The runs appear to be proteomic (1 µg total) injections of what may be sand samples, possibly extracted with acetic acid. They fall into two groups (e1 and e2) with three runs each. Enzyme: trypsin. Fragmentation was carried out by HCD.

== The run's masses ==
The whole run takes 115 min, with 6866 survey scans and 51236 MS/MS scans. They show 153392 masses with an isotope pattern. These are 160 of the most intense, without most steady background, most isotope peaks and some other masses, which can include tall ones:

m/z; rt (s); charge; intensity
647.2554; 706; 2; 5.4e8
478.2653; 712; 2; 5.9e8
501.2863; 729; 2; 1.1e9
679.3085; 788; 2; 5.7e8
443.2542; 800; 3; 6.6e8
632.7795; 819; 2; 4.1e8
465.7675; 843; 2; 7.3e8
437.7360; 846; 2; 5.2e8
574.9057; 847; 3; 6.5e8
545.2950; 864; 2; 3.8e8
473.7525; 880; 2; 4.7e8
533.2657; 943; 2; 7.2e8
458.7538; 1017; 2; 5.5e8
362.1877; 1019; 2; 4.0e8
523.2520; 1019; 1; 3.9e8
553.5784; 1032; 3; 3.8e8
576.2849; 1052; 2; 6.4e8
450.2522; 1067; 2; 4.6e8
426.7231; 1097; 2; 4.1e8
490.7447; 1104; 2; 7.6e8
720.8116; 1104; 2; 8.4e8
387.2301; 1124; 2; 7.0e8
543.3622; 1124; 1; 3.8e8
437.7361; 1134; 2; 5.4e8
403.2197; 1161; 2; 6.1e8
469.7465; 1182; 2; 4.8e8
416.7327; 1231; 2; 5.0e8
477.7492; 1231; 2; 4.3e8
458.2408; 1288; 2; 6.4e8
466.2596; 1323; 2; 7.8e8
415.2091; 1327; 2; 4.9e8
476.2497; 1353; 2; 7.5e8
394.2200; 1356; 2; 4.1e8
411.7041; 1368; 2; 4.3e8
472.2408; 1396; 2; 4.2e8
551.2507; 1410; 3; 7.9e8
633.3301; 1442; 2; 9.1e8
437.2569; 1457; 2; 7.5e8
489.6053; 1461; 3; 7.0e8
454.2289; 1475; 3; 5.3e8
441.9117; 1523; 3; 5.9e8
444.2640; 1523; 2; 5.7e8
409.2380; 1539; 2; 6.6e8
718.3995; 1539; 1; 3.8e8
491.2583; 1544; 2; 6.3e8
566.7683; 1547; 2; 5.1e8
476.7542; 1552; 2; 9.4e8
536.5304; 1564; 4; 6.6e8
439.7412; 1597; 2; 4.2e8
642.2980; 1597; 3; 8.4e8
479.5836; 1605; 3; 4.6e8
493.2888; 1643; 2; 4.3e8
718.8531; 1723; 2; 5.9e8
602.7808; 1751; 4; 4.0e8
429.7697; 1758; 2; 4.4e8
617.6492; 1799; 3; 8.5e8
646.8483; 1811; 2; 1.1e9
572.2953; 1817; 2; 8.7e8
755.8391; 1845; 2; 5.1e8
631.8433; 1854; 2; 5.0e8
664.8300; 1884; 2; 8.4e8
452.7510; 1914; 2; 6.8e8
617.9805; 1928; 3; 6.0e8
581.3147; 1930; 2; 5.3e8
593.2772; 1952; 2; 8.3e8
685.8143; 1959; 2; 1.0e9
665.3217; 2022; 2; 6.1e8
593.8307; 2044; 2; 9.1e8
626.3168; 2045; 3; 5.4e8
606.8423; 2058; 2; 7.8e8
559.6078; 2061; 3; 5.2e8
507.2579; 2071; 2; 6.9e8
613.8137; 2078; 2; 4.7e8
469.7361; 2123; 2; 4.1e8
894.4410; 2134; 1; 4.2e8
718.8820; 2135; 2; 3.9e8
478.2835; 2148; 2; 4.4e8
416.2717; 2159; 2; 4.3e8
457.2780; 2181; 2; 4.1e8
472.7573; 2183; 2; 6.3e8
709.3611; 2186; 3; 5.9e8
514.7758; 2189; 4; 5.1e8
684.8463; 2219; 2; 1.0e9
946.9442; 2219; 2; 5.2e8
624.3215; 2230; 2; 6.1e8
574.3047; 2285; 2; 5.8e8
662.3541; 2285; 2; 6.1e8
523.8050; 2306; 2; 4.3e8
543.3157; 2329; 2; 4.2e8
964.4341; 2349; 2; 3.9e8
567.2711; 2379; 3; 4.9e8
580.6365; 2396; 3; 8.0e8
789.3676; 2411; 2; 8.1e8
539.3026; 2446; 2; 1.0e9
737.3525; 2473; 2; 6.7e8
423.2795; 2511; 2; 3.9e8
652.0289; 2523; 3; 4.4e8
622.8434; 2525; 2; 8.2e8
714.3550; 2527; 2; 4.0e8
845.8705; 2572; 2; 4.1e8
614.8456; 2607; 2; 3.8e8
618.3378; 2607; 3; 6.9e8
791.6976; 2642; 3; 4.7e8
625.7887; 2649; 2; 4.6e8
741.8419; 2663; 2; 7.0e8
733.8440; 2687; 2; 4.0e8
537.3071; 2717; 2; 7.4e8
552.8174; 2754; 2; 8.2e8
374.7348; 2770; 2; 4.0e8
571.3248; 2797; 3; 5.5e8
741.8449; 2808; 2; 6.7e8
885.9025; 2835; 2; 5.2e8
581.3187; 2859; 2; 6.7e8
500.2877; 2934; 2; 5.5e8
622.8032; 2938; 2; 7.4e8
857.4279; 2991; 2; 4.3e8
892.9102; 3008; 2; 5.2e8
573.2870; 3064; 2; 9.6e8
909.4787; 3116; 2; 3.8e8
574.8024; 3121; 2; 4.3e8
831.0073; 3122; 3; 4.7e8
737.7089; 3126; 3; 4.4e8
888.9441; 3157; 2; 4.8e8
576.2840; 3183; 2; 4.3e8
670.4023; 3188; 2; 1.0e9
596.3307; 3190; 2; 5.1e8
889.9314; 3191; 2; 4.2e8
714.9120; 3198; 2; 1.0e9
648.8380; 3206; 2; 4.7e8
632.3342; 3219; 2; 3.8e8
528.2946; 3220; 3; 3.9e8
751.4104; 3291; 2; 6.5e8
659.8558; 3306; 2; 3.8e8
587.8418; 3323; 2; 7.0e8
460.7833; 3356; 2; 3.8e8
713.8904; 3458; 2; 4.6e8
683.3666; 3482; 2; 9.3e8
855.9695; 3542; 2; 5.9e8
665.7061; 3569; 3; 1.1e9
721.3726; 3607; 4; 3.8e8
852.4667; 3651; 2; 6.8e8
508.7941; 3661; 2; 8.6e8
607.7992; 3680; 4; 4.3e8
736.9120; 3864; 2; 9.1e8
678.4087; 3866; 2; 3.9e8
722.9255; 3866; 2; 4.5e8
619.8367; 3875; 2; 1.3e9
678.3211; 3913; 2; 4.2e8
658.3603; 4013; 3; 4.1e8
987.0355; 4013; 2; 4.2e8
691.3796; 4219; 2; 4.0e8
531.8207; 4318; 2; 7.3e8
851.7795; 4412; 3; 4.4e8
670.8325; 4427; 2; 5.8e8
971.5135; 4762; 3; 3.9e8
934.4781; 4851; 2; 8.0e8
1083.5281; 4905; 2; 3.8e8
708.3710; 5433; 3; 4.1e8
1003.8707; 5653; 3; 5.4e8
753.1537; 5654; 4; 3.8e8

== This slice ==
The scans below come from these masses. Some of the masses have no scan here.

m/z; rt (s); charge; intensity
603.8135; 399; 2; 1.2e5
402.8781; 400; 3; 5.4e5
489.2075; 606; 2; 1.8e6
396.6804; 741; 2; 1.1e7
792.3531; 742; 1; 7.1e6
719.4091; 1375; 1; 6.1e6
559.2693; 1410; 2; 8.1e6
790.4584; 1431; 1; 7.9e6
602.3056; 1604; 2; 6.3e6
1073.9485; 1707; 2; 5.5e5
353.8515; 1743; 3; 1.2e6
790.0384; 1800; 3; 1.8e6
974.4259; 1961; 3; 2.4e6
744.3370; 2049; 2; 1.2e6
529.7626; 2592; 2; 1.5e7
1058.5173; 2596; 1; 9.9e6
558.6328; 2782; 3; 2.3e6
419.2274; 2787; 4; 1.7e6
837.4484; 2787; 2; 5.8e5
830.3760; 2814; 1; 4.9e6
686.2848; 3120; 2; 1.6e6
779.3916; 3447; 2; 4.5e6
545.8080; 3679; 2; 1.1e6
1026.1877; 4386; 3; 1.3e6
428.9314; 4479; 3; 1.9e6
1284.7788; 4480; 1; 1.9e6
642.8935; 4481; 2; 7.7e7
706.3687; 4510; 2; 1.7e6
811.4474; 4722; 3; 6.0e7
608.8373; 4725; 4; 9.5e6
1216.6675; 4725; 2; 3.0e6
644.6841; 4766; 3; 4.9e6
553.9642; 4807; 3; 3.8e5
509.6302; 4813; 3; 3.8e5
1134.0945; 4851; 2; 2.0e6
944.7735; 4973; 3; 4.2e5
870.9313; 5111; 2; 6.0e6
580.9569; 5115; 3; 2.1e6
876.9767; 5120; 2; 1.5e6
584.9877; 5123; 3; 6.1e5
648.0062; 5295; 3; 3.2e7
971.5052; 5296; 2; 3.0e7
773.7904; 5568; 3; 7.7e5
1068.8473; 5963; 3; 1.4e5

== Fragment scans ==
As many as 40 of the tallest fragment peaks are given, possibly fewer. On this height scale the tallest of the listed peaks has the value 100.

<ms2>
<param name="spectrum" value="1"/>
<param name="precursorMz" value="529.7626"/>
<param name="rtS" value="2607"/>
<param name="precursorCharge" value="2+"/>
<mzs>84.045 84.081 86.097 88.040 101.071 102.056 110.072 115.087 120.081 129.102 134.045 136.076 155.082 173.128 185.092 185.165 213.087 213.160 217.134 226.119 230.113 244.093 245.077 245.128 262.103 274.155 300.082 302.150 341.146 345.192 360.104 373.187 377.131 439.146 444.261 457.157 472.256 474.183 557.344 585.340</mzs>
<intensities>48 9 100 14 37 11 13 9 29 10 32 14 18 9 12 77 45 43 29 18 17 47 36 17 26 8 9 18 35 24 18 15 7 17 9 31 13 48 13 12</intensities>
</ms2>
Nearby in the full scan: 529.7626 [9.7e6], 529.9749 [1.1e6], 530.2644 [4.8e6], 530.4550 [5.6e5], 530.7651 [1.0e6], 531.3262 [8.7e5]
Interpretation: VLAGPFPDQD
Probability: 0.99
Could also be: none
What each peak is:
  134.045 y1
  262.103 y2
  377.131 y3
  474.183 y4
  213.160 b2
  585.340 b6
  244.093 y2-18
  245.077 y2-17
  360.104 y3-17
  457.157 y4-17
  185.165 a2
  557.344 a6
  155.082 GP internal
  185.092 PD-28 internal
  213.087 PD internal
  217.134 PF-28 internal
  226.119 AGP internal
  245.128 PF internal
  302.150 GPF internal
  341.146 PDQ internal
  373.187 AGPF internal
  84.045 immonium Q-17
  86.097 immonium L/I
  88.040 immonium D
  101.071 immonium Q
  120.081 immonium F

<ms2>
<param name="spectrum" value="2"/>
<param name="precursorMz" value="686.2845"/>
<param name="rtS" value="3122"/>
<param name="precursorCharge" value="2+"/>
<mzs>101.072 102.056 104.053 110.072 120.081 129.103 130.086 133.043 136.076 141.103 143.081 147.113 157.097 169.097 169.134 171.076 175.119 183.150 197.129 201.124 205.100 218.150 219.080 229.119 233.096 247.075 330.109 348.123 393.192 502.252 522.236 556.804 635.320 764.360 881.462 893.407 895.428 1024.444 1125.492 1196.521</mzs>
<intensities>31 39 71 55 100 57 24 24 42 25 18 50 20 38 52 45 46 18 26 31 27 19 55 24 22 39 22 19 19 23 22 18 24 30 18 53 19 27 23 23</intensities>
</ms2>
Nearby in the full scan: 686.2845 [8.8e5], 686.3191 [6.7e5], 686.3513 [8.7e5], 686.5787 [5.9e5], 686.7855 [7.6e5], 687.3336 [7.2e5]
Interpretation: DMTMEEIESMR
Probability: 0.99
Could also be: none
What each peak is:
  175.119 y1
  393.192 y3
  522.236 y4
  635.320 y5
  764.360 y6
  893.407 y7
  1024.444 y8
  1125.492 y9
  247.075 b2
  348.123 b3
  330.109 b3-18
  219.080 a2
  102.056 immonium E
  104.053 immonium M

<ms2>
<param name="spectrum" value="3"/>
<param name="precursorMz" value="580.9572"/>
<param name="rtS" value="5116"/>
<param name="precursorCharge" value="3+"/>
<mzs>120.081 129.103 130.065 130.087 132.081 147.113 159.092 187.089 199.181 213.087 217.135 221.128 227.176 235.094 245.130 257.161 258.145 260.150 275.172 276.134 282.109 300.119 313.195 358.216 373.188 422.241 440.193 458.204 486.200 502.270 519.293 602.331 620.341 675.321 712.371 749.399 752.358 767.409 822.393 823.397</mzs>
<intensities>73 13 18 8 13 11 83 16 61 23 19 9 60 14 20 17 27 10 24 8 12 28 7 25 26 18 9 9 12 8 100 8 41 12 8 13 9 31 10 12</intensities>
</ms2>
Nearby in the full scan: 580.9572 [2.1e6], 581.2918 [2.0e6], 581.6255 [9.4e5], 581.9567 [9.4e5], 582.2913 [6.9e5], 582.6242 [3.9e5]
Interpretation: LLMMPDSWFTPFQK
Probability: 0.99
Could also be: none
What each peak is:
  147.113 y1
  275.172 y2
  422.241 y3
  519.293 y4
  260.150 y4^2
  620.341 y5
  767.409 y6
  227.176 b2
  358.216 b3
  129.103 y1-18
  130.087 y1-17
  257.161 y2-18
  258.145 y2-17
  502.270 y4-17
  602.331 y5-18
  749.399 y6-18
  199.181 a2
  213.087 PD internal
  217.135 LM-28 internal
  245.130 LM internal
  276.134 FQ internal
  282.109 PDS-18 internal
  300.119 PDS internal
  373.188 PFQ internal
  486.200 PDSW internal
  120.081 immonium F
  159.092 immonium W
Probable second peptide in the scan: DLHASLDAVFGGNWNK, 3+, precursor 581.95. Ions: y6 675.321, b7 752.358, y7 822.393, b8 823.397

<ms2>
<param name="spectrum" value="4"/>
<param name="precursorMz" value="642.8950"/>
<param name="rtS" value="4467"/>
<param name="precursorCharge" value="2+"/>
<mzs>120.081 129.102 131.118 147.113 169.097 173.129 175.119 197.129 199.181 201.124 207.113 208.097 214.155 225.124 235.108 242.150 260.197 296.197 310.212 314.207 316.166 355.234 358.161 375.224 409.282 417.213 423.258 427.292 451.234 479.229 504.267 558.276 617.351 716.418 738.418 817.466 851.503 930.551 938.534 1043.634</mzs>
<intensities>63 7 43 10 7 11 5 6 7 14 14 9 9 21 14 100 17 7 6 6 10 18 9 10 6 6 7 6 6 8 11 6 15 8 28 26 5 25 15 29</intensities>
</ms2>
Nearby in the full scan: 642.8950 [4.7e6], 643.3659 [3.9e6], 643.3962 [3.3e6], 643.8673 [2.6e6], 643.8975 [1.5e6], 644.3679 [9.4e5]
Interpretation: LQIITVIEDLK
Probability: 0.99
Could also be: none
What each peak is:
  147.113 y1
  260.197 y2
  375.224 y3
  504.267 y4
  617.351 y5
  716.418 y6
  817.466 y7
  930.551 y8
  1043.634 y9
  242.150 b2
  355.234 b3
  129.102 y1-18
  225.124 b2-17
  214.155 a2
  173.129 TV-28 internal
  201.124 TV internal
  296.197 ITV-18 internal
  314.207 ITV internal
  358.161 IED internal
  427.292 IITV internal
Probable second peptide in the scan: FSISLPAFYLK, 2+, precursor 643.37. Ions: b2 235.108, y3 423.258, y6 738.418, y7 851.503, y8 938.534

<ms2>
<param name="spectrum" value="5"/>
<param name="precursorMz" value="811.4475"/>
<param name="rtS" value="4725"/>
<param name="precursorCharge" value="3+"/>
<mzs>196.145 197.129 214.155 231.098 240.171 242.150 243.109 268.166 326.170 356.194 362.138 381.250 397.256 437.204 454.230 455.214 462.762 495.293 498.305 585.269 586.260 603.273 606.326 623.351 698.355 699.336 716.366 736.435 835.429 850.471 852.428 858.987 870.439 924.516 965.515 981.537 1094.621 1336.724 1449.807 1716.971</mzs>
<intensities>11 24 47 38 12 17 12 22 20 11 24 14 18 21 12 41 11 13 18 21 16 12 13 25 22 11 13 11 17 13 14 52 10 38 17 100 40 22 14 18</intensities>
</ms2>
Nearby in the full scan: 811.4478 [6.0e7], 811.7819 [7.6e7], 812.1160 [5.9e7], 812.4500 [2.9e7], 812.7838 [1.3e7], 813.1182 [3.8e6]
Interpretation: QITEMLPGILNQLGPESLTHLK
Probability: 0.99
Could also be: none
What each peak is:
  397.256 y3
  498.305 y4
  924.516 y8
  462.762 y8^2
  981.537 y9
  1094.621 y10
  1336.724 y12
  1449.807 y13
  1716.971 y16
  858.987 y16^2
  242.150 b2
  716.366 b6
  870.439 b8
  850.471 y16-17^2
  326.170 b3-17
  454.230 b4-18
  455.214 b4-17
  585.269 b5-18
  586.260 b5-17
  698.355 b6-18
  699.336 b6-17
  852.428 b8-18
  965.515 b9-18
  214.155 a2
  231.098 TE internal
  243.109 NQ internal
  268.166 LPG internal
  356.194 LNQ internal
  362.138 TEM internal
  381.250 LPGI internal
  495.293 PGILN internal
  623.351 PGILNQ internal

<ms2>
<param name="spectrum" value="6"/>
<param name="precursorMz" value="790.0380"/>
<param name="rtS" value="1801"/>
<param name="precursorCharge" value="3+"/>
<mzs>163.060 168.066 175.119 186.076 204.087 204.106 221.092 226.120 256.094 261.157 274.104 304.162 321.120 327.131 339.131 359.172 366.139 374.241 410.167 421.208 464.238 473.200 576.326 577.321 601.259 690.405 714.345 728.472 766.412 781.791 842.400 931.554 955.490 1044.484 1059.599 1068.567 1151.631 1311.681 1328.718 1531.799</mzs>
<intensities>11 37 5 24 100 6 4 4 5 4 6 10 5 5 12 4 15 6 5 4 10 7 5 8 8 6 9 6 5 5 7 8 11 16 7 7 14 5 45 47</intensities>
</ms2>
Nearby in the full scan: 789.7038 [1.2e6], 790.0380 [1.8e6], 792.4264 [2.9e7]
Interpretation: ADSAQQLQILNK with an N-glycan of about 1038 Da, composition not settled, taking the precursor as the M+1 isotope peak
Probability: 0.90
Could also be: none
What each peak is:
  261.157 y2
  374.241 y3
  728.472 y6
  274.104 b3
  473.200 b5
  601.259 b6
  714.345 b7
  842.400 b8
  955.490 b9
  1068.567 b10
  256.094 b3-18
  327.131 b4-18
  168.066 HexNAc-2H2O
  186.076 HexNAc-H2O
  204.087 HexNAc
  366.139 HexHexNAc
  766.412 Y1^2
  1328.718 Y0
  1531.799 Y1

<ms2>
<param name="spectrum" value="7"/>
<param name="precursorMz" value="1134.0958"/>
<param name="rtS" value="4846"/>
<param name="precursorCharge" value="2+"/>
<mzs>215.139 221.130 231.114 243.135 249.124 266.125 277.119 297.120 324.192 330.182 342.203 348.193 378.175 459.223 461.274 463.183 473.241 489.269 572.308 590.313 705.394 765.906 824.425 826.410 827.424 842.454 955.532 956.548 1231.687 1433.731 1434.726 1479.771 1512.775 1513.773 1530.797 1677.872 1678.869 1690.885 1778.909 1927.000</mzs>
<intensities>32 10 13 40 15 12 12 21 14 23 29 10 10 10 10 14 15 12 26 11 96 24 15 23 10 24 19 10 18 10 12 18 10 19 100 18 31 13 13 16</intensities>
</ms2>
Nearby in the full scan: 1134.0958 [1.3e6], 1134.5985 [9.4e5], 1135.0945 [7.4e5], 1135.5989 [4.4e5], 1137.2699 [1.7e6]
Interpretation: EIVFTFPSDYILHPFQSVK
Probability: 0.99
Could also be: none
What each peak is:
  461.274 y4
  705.394 y6
  842.454 y7
  955.532 y8
  1231.687 y10
  1433.731 y12
  1530.797 y13
  765.906 y13^2
  1677.872 y14
  1778.909 y15
  243.135 b2
  342.203 b3
  489.269 b4
  590.313 b5
  1512.775 y13-18
  1513.773 y13-17
  324.192 b3-18
  572.308 b5-18
  215.139 a2
  221.130 FT-28 internal
  231.114 FT-18 internal
  249.124 FT internal
  330.182 VFT-18 internal
  348.193 VFT internal
  463.183 PSDY internal
  1434.726 y12+i
  1678.869 y14+i

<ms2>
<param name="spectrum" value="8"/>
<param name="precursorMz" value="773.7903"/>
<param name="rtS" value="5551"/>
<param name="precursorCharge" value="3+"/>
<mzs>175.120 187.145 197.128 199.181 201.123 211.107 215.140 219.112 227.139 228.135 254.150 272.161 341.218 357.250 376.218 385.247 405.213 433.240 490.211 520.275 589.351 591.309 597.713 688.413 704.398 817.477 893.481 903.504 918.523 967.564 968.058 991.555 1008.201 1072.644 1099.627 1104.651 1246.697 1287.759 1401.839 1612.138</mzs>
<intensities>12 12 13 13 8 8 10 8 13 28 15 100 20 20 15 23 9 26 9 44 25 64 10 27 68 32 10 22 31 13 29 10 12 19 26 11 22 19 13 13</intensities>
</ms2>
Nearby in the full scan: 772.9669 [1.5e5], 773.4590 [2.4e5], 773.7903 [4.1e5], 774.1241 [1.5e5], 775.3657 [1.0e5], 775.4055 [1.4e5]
Interpretation: not identified

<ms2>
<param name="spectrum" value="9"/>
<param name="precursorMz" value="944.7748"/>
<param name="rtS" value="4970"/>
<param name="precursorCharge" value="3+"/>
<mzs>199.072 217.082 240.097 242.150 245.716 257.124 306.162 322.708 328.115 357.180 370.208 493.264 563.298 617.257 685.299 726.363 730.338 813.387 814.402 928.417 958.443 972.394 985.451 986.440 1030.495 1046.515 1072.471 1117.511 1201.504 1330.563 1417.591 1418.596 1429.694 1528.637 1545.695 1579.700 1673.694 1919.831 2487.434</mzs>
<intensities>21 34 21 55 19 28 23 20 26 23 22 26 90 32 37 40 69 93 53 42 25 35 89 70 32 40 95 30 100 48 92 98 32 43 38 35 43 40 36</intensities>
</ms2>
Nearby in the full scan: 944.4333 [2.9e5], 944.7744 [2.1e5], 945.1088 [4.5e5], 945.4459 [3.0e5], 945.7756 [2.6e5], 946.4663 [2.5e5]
Interpretation: QLYDNIVEALQQSEESGDSYGSLMR
Probability: 0.99
Could also be: none
What each peak is:
  306.162 y2
  563.298 y5
  726.363 y6
  813.387 y7
  928.417 y8
  985.451 y9
  1072.471 y10
  1201.504 y11
  1330.563 y12
  1417.591 y13
  1673.694 y15
  242.150 b2
  1046.515 b9
  1528.637 y14-17
  617.257 b5-17
  730.338 b6-17
  958.443 b8-17
  199.072 SE-18 internal
  217.082 SE internal
  257.124 QQ internal
  370.208 LQQ internal
  1418.596 y13+i

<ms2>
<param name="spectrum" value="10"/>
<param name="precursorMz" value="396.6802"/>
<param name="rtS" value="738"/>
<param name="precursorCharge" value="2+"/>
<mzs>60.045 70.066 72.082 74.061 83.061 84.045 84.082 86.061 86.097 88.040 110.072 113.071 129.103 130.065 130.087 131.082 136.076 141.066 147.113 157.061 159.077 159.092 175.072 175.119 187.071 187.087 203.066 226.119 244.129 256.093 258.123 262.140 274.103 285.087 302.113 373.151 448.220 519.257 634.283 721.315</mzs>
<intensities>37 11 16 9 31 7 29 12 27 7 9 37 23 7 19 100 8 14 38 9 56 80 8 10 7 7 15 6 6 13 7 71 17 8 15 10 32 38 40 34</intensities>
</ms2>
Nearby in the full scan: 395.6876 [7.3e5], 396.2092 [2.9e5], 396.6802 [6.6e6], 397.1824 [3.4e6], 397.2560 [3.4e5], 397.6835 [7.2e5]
Interpretation: ASDAWDK
Probability: 0.99
Could also be: none
What each peak is:
  147.113 y1
  262.140 y2
  448.220 y3
  519.257 y4
  634.283 y5
  721.315 y6
  159.077 b2
  274.103 b3
  129.103 y1-18
  130.087 y1-17
  244.129 y2-18
  141.066 b2-18
  256.093 b3-18
  131.082 a2
  175.072 SD-28 internal
  187.071 DA internal
  203.066 SD internal
  258.123 AW internal
  302.113 WD internal
  373.151 DAW internal
  60.045 immonium S
  84.082 immonium K-17
  88.040 immonium D
  159.092 immonium W

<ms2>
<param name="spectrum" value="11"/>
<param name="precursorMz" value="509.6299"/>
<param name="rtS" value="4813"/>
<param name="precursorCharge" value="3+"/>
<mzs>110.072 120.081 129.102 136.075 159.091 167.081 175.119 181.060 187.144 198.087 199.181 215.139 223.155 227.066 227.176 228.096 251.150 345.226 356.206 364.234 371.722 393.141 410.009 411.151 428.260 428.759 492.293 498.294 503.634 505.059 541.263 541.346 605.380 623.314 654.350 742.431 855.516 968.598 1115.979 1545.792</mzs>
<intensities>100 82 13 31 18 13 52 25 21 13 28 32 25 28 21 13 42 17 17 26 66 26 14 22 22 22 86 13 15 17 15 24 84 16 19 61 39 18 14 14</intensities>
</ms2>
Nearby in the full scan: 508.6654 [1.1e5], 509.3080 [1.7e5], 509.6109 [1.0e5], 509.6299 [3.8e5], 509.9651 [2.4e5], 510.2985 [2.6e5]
Interpretation: QDTTLLLHLFGLR
Probability: 0.99
Could also be: none
What each peak is:
  175.119 y1
  345.226 y3
  492.293 y4
  605.380 y5
  742.431 y6
  371.722 y6^2
  855.516 y7
  428.260 y7^2
  968.598 y8
  541.346 y9^2
  227.066 b2-17
  541.263 b5-18
  654.350 b6-18
  503.634 parent-18^3
  187.144 TL-28 internal
  199.181 LL-28 internal
  215.139 TL internal
  223.155 LH-28 internal
  227.176 LL internal
  251.150 LH internal
  364.234 LLH internal
  110.072 immonium H
  120.081 immonium F
  428.759 y7^2+i

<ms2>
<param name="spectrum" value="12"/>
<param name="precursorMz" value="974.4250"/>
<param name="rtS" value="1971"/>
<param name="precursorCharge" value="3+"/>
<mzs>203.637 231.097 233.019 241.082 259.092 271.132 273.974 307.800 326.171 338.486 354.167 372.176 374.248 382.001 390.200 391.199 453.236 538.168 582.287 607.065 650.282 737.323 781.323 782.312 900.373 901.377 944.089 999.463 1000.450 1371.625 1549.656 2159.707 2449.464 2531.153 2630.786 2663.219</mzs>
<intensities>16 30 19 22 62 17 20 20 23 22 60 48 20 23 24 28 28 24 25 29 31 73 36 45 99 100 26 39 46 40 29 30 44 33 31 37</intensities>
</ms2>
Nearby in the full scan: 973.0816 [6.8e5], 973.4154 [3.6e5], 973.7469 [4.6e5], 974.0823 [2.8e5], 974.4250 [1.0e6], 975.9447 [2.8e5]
Interpretation: unknown

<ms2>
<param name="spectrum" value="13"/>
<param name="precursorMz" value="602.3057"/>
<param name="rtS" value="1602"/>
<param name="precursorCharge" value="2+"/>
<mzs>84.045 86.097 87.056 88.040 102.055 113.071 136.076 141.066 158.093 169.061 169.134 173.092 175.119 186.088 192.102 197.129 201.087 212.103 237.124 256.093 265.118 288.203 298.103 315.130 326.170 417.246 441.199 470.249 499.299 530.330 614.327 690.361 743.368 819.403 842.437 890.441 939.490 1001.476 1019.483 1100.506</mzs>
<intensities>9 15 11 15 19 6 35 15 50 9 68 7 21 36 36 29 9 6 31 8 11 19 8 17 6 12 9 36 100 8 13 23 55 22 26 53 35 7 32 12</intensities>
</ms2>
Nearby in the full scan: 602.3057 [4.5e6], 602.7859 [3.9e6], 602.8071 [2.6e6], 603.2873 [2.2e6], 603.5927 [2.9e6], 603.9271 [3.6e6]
Interpretation: YTPVEDPNLR
Probability: 0.99
Could also be: none
What each peak is:
  175.119 y1
  288.203 y2
  499.299 y4
  614.327 y5
  743.368 y6
  842.437 y7
  939.490 y8
  470.249 y8^2
  265.118 b2
  158.093 y1-17
  237.124 a2
  169.134 PV-28 internal
  197.129 PV internal
  212.103 PN internal
  326.170 PVE internal
  441.199 PVED internal
  84.045 immonium E-18
  86.097 immonium L/I
  87.056 immonium N
  88.040 immonium D
  102.055 immonium E
  136.076 immonium Y
Probable second peptide in the scan: NAEAEC[Carbamidomethyl]IELR, 2+, precursor 602.79. Ions: b2 186.088, b3 315.130, y3 417.246, y4 530.330, y5 690.361, y6 819.403, y7 890.441, y8 1019.483

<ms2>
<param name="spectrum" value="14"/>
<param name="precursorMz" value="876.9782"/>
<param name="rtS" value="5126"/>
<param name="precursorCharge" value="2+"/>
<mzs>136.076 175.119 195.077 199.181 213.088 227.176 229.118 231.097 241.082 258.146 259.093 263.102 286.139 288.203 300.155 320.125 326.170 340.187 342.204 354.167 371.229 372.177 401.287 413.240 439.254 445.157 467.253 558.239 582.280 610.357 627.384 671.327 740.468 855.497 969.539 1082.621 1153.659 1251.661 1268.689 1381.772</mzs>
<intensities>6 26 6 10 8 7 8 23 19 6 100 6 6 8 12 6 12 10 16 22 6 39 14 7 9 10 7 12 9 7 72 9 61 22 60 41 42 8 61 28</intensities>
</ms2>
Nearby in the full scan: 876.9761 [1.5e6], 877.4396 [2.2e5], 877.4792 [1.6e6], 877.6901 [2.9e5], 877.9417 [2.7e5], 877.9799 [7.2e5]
Interpretation: EEIIDALNDLPELIR
Probability: 0.99
Could also be: none
What each peak is:
  175.119 y1
  288.203 y2
  401.287 y3
  627.384 y5
  740.468 y6
  855.497 y7
  969.539 y8
  1082.621 y9
  1153.659 y10
  1268.689 y11
  1381.772 y12
  259.093 b2
  372.177 b3
  671.327 b6
  610.357 y5-17
  1251.661 y11-17
  241.082 b2-18
  354.167 b3-18
  467.253 b4-18
  582.280 b5-18
  231.097 a2
  199.181 II-28 internal
  227.176 II internal
  229.118 ID internal
  300.155 IDA internal
  326.170 DLP internal
  340.187 LPE internal
  342.204 IID internal
  413.240 IIDA internal

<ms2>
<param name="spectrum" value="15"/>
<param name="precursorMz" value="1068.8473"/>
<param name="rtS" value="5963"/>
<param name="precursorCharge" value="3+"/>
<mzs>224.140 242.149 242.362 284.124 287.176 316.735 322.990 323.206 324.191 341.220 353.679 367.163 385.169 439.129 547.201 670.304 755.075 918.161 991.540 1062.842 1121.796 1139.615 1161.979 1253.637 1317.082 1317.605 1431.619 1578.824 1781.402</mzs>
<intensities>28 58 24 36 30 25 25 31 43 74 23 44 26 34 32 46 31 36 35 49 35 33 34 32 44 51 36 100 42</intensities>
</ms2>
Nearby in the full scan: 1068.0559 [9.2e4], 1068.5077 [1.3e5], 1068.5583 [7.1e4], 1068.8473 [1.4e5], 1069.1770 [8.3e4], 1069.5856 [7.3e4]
Interpretation: no reliable match

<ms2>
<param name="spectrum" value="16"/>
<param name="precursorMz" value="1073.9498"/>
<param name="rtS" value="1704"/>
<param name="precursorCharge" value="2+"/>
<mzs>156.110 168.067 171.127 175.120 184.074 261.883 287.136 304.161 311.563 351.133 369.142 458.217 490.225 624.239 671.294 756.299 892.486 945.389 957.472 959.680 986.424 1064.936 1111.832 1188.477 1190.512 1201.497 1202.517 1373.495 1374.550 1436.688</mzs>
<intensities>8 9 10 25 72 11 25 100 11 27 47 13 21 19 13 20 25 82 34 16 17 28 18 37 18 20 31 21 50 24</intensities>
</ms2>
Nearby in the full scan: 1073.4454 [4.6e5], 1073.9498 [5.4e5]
Interpretation: TGQFNSHWNEPENDADER at M+1
Probability: 0.90
Could also be: none
What each peak is:
  175.120 y1
  304.161 y2
  490.225 y4
  945.389 y8
  1188.477 y10
  1374.550 y11
  756.299 y12^2
  287.136 b3
  1201.497 b10
  1064.936 parent-17^2

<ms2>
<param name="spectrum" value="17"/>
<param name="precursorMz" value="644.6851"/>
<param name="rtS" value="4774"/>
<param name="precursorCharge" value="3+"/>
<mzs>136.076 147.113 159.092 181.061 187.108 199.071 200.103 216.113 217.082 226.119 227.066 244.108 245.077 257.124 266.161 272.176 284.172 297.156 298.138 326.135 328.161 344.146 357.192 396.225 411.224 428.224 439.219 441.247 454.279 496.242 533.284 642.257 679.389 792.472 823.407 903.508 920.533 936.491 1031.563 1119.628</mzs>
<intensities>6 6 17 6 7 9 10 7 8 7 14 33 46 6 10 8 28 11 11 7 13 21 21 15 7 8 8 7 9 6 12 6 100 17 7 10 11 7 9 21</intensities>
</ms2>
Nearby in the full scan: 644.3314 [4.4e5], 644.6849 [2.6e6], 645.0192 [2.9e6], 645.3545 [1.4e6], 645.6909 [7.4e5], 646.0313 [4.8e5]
Interpretation: EDVLGWIAQQIPQAVHK
Probability: 0.99
Could also be: none
What each peak is:
  147.113 y1
  284.172 y2
  454.279 y4
  679.389 y6
  792.472 y7
  920.533 y8
  1119.628 y10
  245.077 b2
  344.146 b3
  266.161 y2-18
  903.508 y8-17
  1031.563 y9-17
  227.066 b2-18
  326.135 b3-18
  439.219 b4-18
  496.242 b5-18
  217.082 a2
  200.103 AQ internal
  216.113 GW-28 internal
  226.119 PQ internal
  244.108 GW internal
  257.124 QQ internal
  297.156 PQA internal
  328.161 AQQ internal
  357.192 LGW internal
  396.225 PQAV internal
  441.247 IAQQ internal
  533.284 PQAVH internal
  159.092 immonium W

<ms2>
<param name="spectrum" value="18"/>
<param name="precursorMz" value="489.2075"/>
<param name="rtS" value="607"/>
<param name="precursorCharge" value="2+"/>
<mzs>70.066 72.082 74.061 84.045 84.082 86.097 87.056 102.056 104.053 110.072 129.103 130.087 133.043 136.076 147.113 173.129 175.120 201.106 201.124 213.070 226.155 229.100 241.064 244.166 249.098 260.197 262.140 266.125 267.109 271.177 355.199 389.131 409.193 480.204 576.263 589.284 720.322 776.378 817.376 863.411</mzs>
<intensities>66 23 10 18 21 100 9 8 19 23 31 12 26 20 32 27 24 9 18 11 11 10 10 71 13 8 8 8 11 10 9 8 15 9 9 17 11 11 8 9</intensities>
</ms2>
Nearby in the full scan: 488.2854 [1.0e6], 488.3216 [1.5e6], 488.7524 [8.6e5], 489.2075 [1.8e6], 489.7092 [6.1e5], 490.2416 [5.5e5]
Interpretation: C[Carbamidomethyl]PMSEEPK
Probability: 0.99
Could also be: none
What each peak is:
  147.113 y1
  244.166 y2
  589.284 y5
  720.322 y6
  817.376 y7
  409.193 y7^2
  389.131 b3
  129.103 y1-18
  130.087 y1-17
  226.155 y2-18
  355.199 y3-18
  133.043 a1
  480.204 parent-18^2
  70.066 immonium P
  84.045 immonium E-18
  84.082 immonium K-17
  102.056 immonium E
  104.053 immonium M

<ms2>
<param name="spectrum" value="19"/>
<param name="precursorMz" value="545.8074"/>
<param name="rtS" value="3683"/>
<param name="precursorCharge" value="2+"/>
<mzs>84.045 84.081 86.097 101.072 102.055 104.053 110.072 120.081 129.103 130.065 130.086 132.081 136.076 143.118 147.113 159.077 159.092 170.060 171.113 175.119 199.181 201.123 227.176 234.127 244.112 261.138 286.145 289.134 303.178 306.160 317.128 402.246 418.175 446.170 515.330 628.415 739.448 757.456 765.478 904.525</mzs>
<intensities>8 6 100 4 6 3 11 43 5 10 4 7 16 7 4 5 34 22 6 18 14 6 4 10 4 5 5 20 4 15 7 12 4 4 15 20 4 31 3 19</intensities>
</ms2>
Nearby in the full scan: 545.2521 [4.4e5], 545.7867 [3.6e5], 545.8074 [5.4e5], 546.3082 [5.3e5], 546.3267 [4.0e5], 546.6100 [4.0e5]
Interpretation: WFEILVQR
Probability: 0.99
Could also be: none
What each peak is:
  175.119 y1
  303.178 y2
  402.246 y3
  515.330 y4
  628.415 y5
  757.456 y6
  904.525 y7
  739.448 y6-18
  306.160 a2
  199.181 IL-28 internal
  227.176 IL internal
  84.045 immonium E-18
  86.097 immonium L/I
  101.072 immonium Q
  102.055 immonium E
  120.081 immonium F
  159.092 immonium W

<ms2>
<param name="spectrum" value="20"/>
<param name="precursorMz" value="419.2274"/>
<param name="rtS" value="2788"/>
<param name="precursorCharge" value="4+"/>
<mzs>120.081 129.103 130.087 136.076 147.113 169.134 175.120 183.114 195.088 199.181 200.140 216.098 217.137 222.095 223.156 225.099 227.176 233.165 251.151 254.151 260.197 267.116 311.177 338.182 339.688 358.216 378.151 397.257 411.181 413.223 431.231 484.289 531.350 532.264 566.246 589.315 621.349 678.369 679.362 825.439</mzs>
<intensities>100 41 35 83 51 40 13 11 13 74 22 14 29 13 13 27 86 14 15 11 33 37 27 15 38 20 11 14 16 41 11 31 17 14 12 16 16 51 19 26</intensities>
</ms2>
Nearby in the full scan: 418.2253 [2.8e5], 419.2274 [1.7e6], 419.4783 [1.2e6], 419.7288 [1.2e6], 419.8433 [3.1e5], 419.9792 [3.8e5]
Interpretation: ILMYTNLFGHSHIK
Probability: 0.99
Could also be: none
What each peak is:
  147.113 y1
  260.197 y2
  397.257 y3
  484.289 y4
  621.349 y5
  311.177 y5^2
  678.369 y6
  339.688 y6^2
  825.439 y7
  413.223 y7^2
  227.176 b2
  358.216 b3
  129.103 y1-18
  130.087 y1-17
  199.181 a2
  195.088 GH internal
  216.098 TN internal
  223.156 HI-28 internal
  225.099 HS internal
  251.151 HI internal
  338.182 SHI internal
  120.081 immonium F
  136.076 immonium Y

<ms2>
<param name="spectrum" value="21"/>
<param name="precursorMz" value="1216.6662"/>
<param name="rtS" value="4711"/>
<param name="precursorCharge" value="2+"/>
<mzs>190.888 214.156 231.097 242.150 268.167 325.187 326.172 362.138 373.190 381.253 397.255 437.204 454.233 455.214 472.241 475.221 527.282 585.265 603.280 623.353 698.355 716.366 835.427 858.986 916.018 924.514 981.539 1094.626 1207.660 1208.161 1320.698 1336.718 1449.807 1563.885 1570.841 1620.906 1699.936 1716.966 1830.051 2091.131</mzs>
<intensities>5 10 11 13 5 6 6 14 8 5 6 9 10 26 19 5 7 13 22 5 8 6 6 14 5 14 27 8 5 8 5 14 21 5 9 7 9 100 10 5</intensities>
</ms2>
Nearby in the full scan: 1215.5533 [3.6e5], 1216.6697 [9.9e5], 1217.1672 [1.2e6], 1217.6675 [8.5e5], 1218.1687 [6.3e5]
Same neutral mass as scan 5, in a different charge state and at about the same time. The peaks in common include that scan's y3, y8, y9, y10, y12, y13, y16 and y16^2.
Interpretation: QITEMLPGILNQLGPESLTHLK
Probability: 0.90
Could also be: none
What each peak is:
  397.255 y3
  924.514 y8
  981.539 y9
  1094.626 y10
  1336.718 y12
  1449.807 y13
  1716.966 y16
  858.986 y16^2
  1830.051 y17
  242.150 b2
  472.241 b4
  603.280 b5
  716.366 b6
  1699.936 y16-17
  325.187 b3-18
  326.172 b3-17
  454.233 b4-18
  455.214 b4-17
  585.265 b5-18
  698.355 b6-18
  1320.698 b12-18
  214.156 a2
  1207.660 parent-18^2
  1208.161 parent-17^2
  231.097 TE internal
  268.167 LPG internal
  362.138 TEM internal
  381.253 LPGI internal
  475.221 ITEM internal
  623.353 PGILNQ internal

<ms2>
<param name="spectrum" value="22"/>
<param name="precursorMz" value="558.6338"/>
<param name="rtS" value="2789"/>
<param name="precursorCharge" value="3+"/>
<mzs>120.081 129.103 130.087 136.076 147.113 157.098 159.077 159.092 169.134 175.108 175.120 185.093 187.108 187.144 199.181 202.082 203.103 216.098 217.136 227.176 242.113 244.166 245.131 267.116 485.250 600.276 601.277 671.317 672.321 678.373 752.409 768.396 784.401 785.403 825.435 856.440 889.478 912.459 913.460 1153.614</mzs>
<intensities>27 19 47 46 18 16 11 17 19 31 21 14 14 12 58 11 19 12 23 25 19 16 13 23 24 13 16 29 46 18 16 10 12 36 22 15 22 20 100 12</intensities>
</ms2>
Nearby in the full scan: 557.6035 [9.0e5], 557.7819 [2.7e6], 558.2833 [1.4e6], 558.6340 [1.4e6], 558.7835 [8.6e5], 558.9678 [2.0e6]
The same neutral mass as scan 20, in a different charge state and at about the same time. Shared peaks include scan 20's b2, y1, y6 and y7.
Interpretation: ILMYTNLFGHSHIK
Probability: 0.90
Could also be: none
What each peak is:
  147.113 y1
  678.373 y6
  825.435 y7
  1153.614 y10
  227.176 b2
  129.103 y1-18
  130.087 y1-17
  199.181 a2
  120.081 immonium F
  136.076 immonium Y
Probable second peptide in the scan: TTGALADYFR, 2+, precursor 557.78. Ions: y1 175.120, b2 203.103, y3 485.250, y4 600.276, y5 671.317, y6 784.401, y8 912.459

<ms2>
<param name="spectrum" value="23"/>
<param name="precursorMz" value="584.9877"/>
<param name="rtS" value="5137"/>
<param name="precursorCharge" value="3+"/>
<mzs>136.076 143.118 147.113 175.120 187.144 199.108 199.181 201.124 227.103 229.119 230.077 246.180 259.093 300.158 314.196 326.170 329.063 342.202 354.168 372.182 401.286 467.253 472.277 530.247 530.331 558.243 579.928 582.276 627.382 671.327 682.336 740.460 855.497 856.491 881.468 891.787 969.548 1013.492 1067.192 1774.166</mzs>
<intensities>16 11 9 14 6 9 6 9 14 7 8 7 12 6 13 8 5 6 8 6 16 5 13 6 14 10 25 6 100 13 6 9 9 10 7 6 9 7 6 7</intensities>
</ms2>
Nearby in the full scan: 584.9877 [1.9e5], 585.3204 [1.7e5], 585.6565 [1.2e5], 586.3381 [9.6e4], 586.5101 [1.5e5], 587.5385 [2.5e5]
The same neutral mass as scan 14, in a different charge state and at about the same time. Recurring here: scan 14's b3, b6, y1, y3, y5, y6, y7 and y8.
Interpretation: EEIIDALNDLPELIR
Probability: 0.99
Could also be: none
What each peak is:
  175.120 y1
  401.286 y3
  530.331 y4
  627.382 y5
  314.196 y5^2
  740.460 y6
  855.497 y7
  969.548 y8
  259.093 b2
  372.182 b3
  671.327 b6
  1013.492 b9
  354.168 b3-18
  467.253 b4-18
  582.276 b5-18
  199.108 PE-28 internal
  201.124 ID-28 internal
  227.103 PE internal
  229.119 ID internal
  230.077 ND internal
  300.158 IDA internal
  326.170 DLP internal
  342.202 IID internal

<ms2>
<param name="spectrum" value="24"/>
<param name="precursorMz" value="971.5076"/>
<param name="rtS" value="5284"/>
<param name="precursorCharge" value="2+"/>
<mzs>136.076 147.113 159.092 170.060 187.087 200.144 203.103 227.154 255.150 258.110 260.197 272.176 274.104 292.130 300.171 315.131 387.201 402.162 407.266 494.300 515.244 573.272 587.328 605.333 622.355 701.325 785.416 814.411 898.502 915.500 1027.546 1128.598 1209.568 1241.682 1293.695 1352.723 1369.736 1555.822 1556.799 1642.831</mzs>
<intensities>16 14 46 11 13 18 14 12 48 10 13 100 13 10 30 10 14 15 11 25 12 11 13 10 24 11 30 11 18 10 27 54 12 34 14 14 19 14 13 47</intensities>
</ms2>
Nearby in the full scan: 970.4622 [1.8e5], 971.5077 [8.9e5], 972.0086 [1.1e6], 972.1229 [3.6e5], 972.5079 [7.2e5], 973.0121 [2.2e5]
Interpretation: WLSGEQLTELYQSFIK
Probability: 0.99
Could also be: none
What each peak is:
  147.113 y1
  260.197 y2
  407.266 y3
  494.300 y4
  622.355 y5
  785.416 y6
  898.502 y7
  1027.546 y8
  1128.598 y9
  1241.682 y10
  1369.736 y11
  1642.831 y14
  300.171 b2
  387.201 b3
  573.272 b5
  701.325 b6
  814.411 b7
  605.333 y5-17
  1352.723 y11-17
  272.176 a2
  258.110 EQ internal
  274.104 SGE internal
  292.130 YQ internal
  315.131 GEQ internal
  402.162 SGEQ internal
  136.076 immonium Y
  159.092 immonium W

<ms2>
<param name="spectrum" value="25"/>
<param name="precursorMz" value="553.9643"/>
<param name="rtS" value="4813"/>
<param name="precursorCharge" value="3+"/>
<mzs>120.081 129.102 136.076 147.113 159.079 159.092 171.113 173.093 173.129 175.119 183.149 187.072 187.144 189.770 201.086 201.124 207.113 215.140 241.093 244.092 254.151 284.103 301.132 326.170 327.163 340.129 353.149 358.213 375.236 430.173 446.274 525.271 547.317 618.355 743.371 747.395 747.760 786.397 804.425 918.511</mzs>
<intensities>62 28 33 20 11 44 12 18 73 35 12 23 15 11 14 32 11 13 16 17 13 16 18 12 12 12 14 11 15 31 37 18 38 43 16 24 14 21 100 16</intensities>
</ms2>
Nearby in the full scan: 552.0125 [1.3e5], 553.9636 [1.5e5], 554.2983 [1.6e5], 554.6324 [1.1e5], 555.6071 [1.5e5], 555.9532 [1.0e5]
Interpretation: TVWNELIGEATALSR
Probability: 0.99
Could also be: none
What each peak is:
  175.119 y1
  375.236 y3
  446.274 y4
  547.317 y5
  618.355 y6
  747.395 y7
  804.425 y8
  201.124 b2
  743.371 b6
  358.213 y3-17
  786.397 y8-18
  173.129 a2
  171.113 IG internal
  173.093 AT internal
  187.072 GE internal
  201.086 EA internal
  244.092 NE internal
  301.132 WN internal
  430.173 WNE internal
  159.092 immonium W

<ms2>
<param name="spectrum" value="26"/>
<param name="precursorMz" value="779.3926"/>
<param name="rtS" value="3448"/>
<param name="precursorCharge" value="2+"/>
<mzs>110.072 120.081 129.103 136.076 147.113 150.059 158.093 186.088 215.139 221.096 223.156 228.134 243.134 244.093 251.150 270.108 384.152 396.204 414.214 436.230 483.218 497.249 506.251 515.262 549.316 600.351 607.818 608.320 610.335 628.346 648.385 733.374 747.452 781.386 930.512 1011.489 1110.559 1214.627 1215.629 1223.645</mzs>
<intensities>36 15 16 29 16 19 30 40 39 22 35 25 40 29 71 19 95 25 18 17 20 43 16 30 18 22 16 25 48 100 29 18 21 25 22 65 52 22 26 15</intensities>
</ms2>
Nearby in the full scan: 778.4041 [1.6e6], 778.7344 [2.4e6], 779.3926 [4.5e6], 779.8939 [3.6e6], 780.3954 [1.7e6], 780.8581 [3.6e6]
Interpretation: HLYTLPGNDVINAM
Probability: 0.99
Could also be: none
What each peak is:
  150.059 y1
  221.096 y2
  251.150 b2
  414.214 b3
  515.262 b4
  628.346 b5
  1011.489 b9
  506.251 b9^2
  1110.559 b10
  1223.645 b11
  396.204 b3-18
  497.249 b4-18
  610.335 b5-18
  223.156 a2
  600.351 a5
  158.093 NA-28 internal
  186.088 NA internal
  215.139 TL internal
  228.134 IN internal
  384.152 PGND internal
  483.218 PGNDV internal
  110.072 immonium H
  136.076 immonium Y

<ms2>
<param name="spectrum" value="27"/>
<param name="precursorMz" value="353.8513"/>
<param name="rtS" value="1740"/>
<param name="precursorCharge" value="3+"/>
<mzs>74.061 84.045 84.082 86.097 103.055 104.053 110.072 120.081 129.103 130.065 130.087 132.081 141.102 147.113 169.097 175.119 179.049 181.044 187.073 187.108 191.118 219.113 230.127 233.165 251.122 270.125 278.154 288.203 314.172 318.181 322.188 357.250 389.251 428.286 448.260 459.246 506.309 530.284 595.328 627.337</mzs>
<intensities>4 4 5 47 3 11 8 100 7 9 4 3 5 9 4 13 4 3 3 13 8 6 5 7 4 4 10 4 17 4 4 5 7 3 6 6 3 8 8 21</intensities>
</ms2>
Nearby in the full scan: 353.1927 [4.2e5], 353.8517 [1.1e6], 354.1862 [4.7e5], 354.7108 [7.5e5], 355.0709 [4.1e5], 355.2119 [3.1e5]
Interpretation: FADVPAHFR
Probability: 0.99
Could also be: none
What each peak is:
  175.119 y1
  322.188 y2
  459.246 y3
  230.127 y3^2
  530.284 y4
  627.337 y5
  314.172 y5^2
  219.113 b2
  191.118 a2
  141.102 PA-28 internal
  169.097 PA internal
  187.073 AD internal
  110.072 immonium H
  120.081 immonium F

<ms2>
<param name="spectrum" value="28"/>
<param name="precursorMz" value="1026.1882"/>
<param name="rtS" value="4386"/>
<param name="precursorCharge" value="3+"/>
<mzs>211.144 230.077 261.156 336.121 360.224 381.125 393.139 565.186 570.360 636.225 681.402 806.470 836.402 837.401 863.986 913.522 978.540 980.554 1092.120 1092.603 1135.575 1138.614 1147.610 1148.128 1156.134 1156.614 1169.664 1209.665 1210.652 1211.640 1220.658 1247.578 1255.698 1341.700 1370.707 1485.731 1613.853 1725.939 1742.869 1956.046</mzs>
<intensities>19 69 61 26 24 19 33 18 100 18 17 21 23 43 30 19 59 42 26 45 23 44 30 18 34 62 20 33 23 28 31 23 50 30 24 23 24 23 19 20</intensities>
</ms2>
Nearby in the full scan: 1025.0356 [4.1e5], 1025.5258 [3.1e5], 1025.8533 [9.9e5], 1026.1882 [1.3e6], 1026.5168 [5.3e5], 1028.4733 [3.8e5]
Interpretation: NDYGDAQQNIMVDLATRPNFIQPLVNK at M+2
Probability: 0.90
Could also be: none
What each peak is:
  261.156 y2
  360.224 y3
  570.360 y5
  1169.664 y10
  1725.939 y15
  1956.046 y17
  978.540 y17^2
  1092.120 y19^2
  1156.134 y20^2
  1255.698 y22^2
  1341.700 y24^2
  230.077 b2
  393.139 b3
  565.186 b5
  636.225 b6
  681.402 y6-17
  1147.610 y20-17^2
  1211.640 y21-17^2
  211.144 PL internal
  336.121 DYG internal

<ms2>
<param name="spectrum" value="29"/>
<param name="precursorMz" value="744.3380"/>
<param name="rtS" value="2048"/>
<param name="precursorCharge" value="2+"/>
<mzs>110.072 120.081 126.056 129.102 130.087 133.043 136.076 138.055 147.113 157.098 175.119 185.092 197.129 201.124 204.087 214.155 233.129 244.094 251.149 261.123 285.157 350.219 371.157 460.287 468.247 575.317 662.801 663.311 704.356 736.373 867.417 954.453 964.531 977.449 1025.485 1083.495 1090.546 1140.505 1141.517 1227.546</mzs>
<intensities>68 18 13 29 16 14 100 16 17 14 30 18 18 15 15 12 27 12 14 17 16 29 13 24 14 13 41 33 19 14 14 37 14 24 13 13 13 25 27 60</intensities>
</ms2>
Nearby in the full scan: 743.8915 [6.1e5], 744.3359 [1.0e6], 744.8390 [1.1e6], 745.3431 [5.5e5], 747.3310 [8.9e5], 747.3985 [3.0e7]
Interpretation: YPSGESYEDVVSR
Probability: 0.99
Could also be: none
What each peak is:
  175.119 y1
  460.287 y4
  575.317 y5
  704.356 y6
  867.417 y7
  954.453 y8
  1083.495 y9
  1140.505 y10
  1227.546 y11
  662.801 y12^2
  261.123 b2
  233.129 a2
  157.098 PS-28 internal
  185.092 PS internal
  371.157 PSGE internal
  136.076 immonium Y
  1141.517 y10+i

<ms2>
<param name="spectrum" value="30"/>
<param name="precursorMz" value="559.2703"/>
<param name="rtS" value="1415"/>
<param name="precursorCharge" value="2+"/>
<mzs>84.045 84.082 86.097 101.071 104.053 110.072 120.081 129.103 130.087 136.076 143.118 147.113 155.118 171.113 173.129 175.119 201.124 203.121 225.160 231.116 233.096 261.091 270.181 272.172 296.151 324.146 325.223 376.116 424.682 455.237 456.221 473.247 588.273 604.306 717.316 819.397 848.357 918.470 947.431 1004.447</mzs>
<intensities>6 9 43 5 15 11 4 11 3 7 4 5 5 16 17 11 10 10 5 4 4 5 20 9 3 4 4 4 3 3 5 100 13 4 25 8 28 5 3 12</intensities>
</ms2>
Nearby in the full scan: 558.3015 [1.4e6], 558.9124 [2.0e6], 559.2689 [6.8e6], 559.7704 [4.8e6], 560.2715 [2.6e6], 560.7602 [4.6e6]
Interpretation: LGVMEDPSNR
Probability: 0.99
Could also be: none
What each peak is:
  175.119 y1
  473.247 y4
  588.273 y5
  717.316 y6
  848.357 y7
  424.682 y7^2
  947.431 y8
  1004.447 y9
  171.113 b2
  270.181 b3
  455.237 y4-18
  456.221 y4-17
  143.118 a2
  203.121 VM-28 internal
  231.116 VM internal
  233.096 ME-28 internal
  261.091 ME internal
  376.116 MED internal
  84.045 immonium E-18
  86.097 immonium L/I
  104.053 immonium M

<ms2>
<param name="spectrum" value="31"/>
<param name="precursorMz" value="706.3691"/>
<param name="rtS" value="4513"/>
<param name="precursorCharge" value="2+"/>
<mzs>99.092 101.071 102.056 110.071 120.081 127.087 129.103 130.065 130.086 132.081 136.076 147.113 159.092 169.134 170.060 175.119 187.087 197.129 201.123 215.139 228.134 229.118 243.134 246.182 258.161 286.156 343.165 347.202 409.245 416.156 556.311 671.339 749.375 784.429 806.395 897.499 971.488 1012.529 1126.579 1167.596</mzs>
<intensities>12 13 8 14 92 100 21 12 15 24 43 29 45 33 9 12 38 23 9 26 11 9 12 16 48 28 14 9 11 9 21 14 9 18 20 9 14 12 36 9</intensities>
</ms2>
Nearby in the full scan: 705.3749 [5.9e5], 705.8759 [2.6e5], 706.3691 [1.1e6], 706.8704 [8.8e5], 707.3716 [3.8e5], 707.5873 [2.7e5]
Interpretation: VWNDILDFYVK
Probability: 0.98
Could also be: none
What each peak is:
  147.113 y1
  246.182 y2
  409.245 y3
  556.311 y4
  671.339 y5
  784.429 y6
  897.499 y7
  1012.529 y8
  1126.579 y9
  286.156 b2
  129.103 y1-18
  130.086 y1-17
  258.161 a2
  201.123 DI-28 internal
  229.118 DI internal
  416.156 WND internal
  120.081 immonium F
  136.076 immonium Y
  159.092 immonium W

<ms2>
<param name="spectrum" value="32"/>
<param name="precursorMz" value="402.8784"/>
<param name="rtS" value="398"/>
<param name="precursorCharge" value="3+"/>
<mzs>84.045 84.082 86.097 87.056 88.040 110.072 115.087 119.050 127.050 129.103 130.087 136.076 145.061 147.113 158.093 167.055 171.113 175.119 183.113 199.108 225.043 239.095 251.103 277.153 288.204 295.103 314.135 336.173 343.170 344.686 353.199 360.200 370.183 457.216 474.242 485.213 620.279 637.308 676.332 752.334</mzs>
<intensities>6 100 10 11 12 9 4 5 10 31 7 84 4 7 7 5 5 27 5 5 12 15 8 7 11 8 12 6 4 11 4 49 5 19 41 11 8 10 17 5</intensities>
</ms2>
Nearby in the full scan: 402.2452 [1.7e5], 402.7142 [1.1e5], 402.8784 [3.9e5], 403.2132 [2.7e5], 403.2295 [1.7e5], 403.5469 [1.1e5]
Interpretation: KKPTDYNGQR
Probability: 0.99
Could also be: none
What each peak is:
  175.119 y1
  360.200 y3
  474.242 y4
  637.308 y5
  752.334 y6
  129.103 b2^2
  158.093 y1-17
  343.170 y3-17
  457.216 y4-17
  620.279 y5-17
  277.153 b5-17^2
  171.113 PT-28 internal
  199.108 PT internal
  314.135 PTD internal
  84.045 immonium Q-17
  84.082 immonium K-17
  87.056 immonium N
  88.040 immonium D
  136.076 immonium Y

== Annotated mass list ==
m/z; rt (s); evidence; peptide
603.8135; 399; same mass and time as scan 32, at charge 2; KKPTDYNGQR
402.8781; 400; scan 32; KKPTDYNGQR
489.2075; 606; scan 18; C[Carbamidomethyl]PMSEEPK
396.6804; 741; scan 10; ASDAWDK
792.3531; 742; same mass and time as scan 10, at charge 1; ASDAWDK
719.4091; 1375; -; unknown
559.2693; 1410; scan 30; LGVMEDPSNR
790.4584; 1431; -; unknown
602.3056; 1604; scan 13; YTPVEDPNLR
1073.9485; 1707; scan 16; TGQFNSHWNEPENDADER at M+1
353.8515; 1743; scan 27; FADVPAHFR
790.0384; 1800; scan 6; ADSAQQLQILNK, glycosylated (about 1038 Da of glycan, composition uncertain), taking the precursor as the M+1 isotope peak
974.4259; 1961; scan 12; unknown
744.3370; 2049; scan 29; YPSGESYEDVVSR
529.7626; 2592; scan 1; VLAGPFPDQD
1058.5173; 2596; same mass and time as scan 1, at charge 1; VLAGPFPDQD
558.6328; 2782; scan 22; ILMYTNLFGHSHIK
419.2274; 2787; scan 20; ILMYTNLFGHSHIK
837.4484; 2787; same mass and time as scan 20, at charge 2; ILMYTNLFGHSHIK
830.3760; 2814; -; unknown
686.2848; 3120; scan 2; DMTMEEIESMR
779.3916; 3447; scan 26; HLYTLPGNDVINAM
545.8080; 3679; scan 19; WFEILVQR
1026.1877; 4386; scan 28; NDYGDAQQNIMVDLATRPNFIQPLVNK at M+2
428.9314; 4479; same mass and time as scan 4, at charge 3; LQIITVIEDLK
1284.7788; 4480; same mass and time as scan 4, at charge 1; LQIITVIEDLK
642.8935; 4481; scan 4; LQIITVIEDLK
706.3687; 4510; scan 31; VWNDILDFYVK
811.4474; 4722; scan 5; QITEMLPGILNQLGPESLTHLK
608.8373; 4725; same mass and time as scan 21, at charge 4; QITEMLPGILNQLGPESLTHLK
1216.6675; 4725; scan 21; QITEMLPGILNQLGPESLTHLK
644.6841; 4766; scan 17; EDVLGWIAQQIPQAVHK
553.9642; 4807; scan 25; TVWNELIGEATALSR
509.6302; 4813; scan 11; QDTTLLLHLFGLR
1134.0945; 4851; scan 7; EIVFTFPSDYILHPFQSVK
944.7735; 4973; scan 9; QLYDNIVEALQQSEESGDSYGSLMR
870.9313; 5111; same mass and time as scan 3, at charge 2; LLMMPDSWFTPFQK
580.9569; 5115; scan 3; LLMMPDSWFTPFQK
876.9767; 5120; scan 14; EEIIDALNDLPELIR
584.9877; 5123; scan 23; EEIIDALNDLPELIR
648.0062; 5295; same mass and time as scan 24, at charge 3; WLSGEQLTELYQSFIK
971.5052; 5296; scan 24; WLSGEQLTELYQSFIK
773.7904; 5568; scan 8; unknown
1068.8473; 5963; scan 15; unknown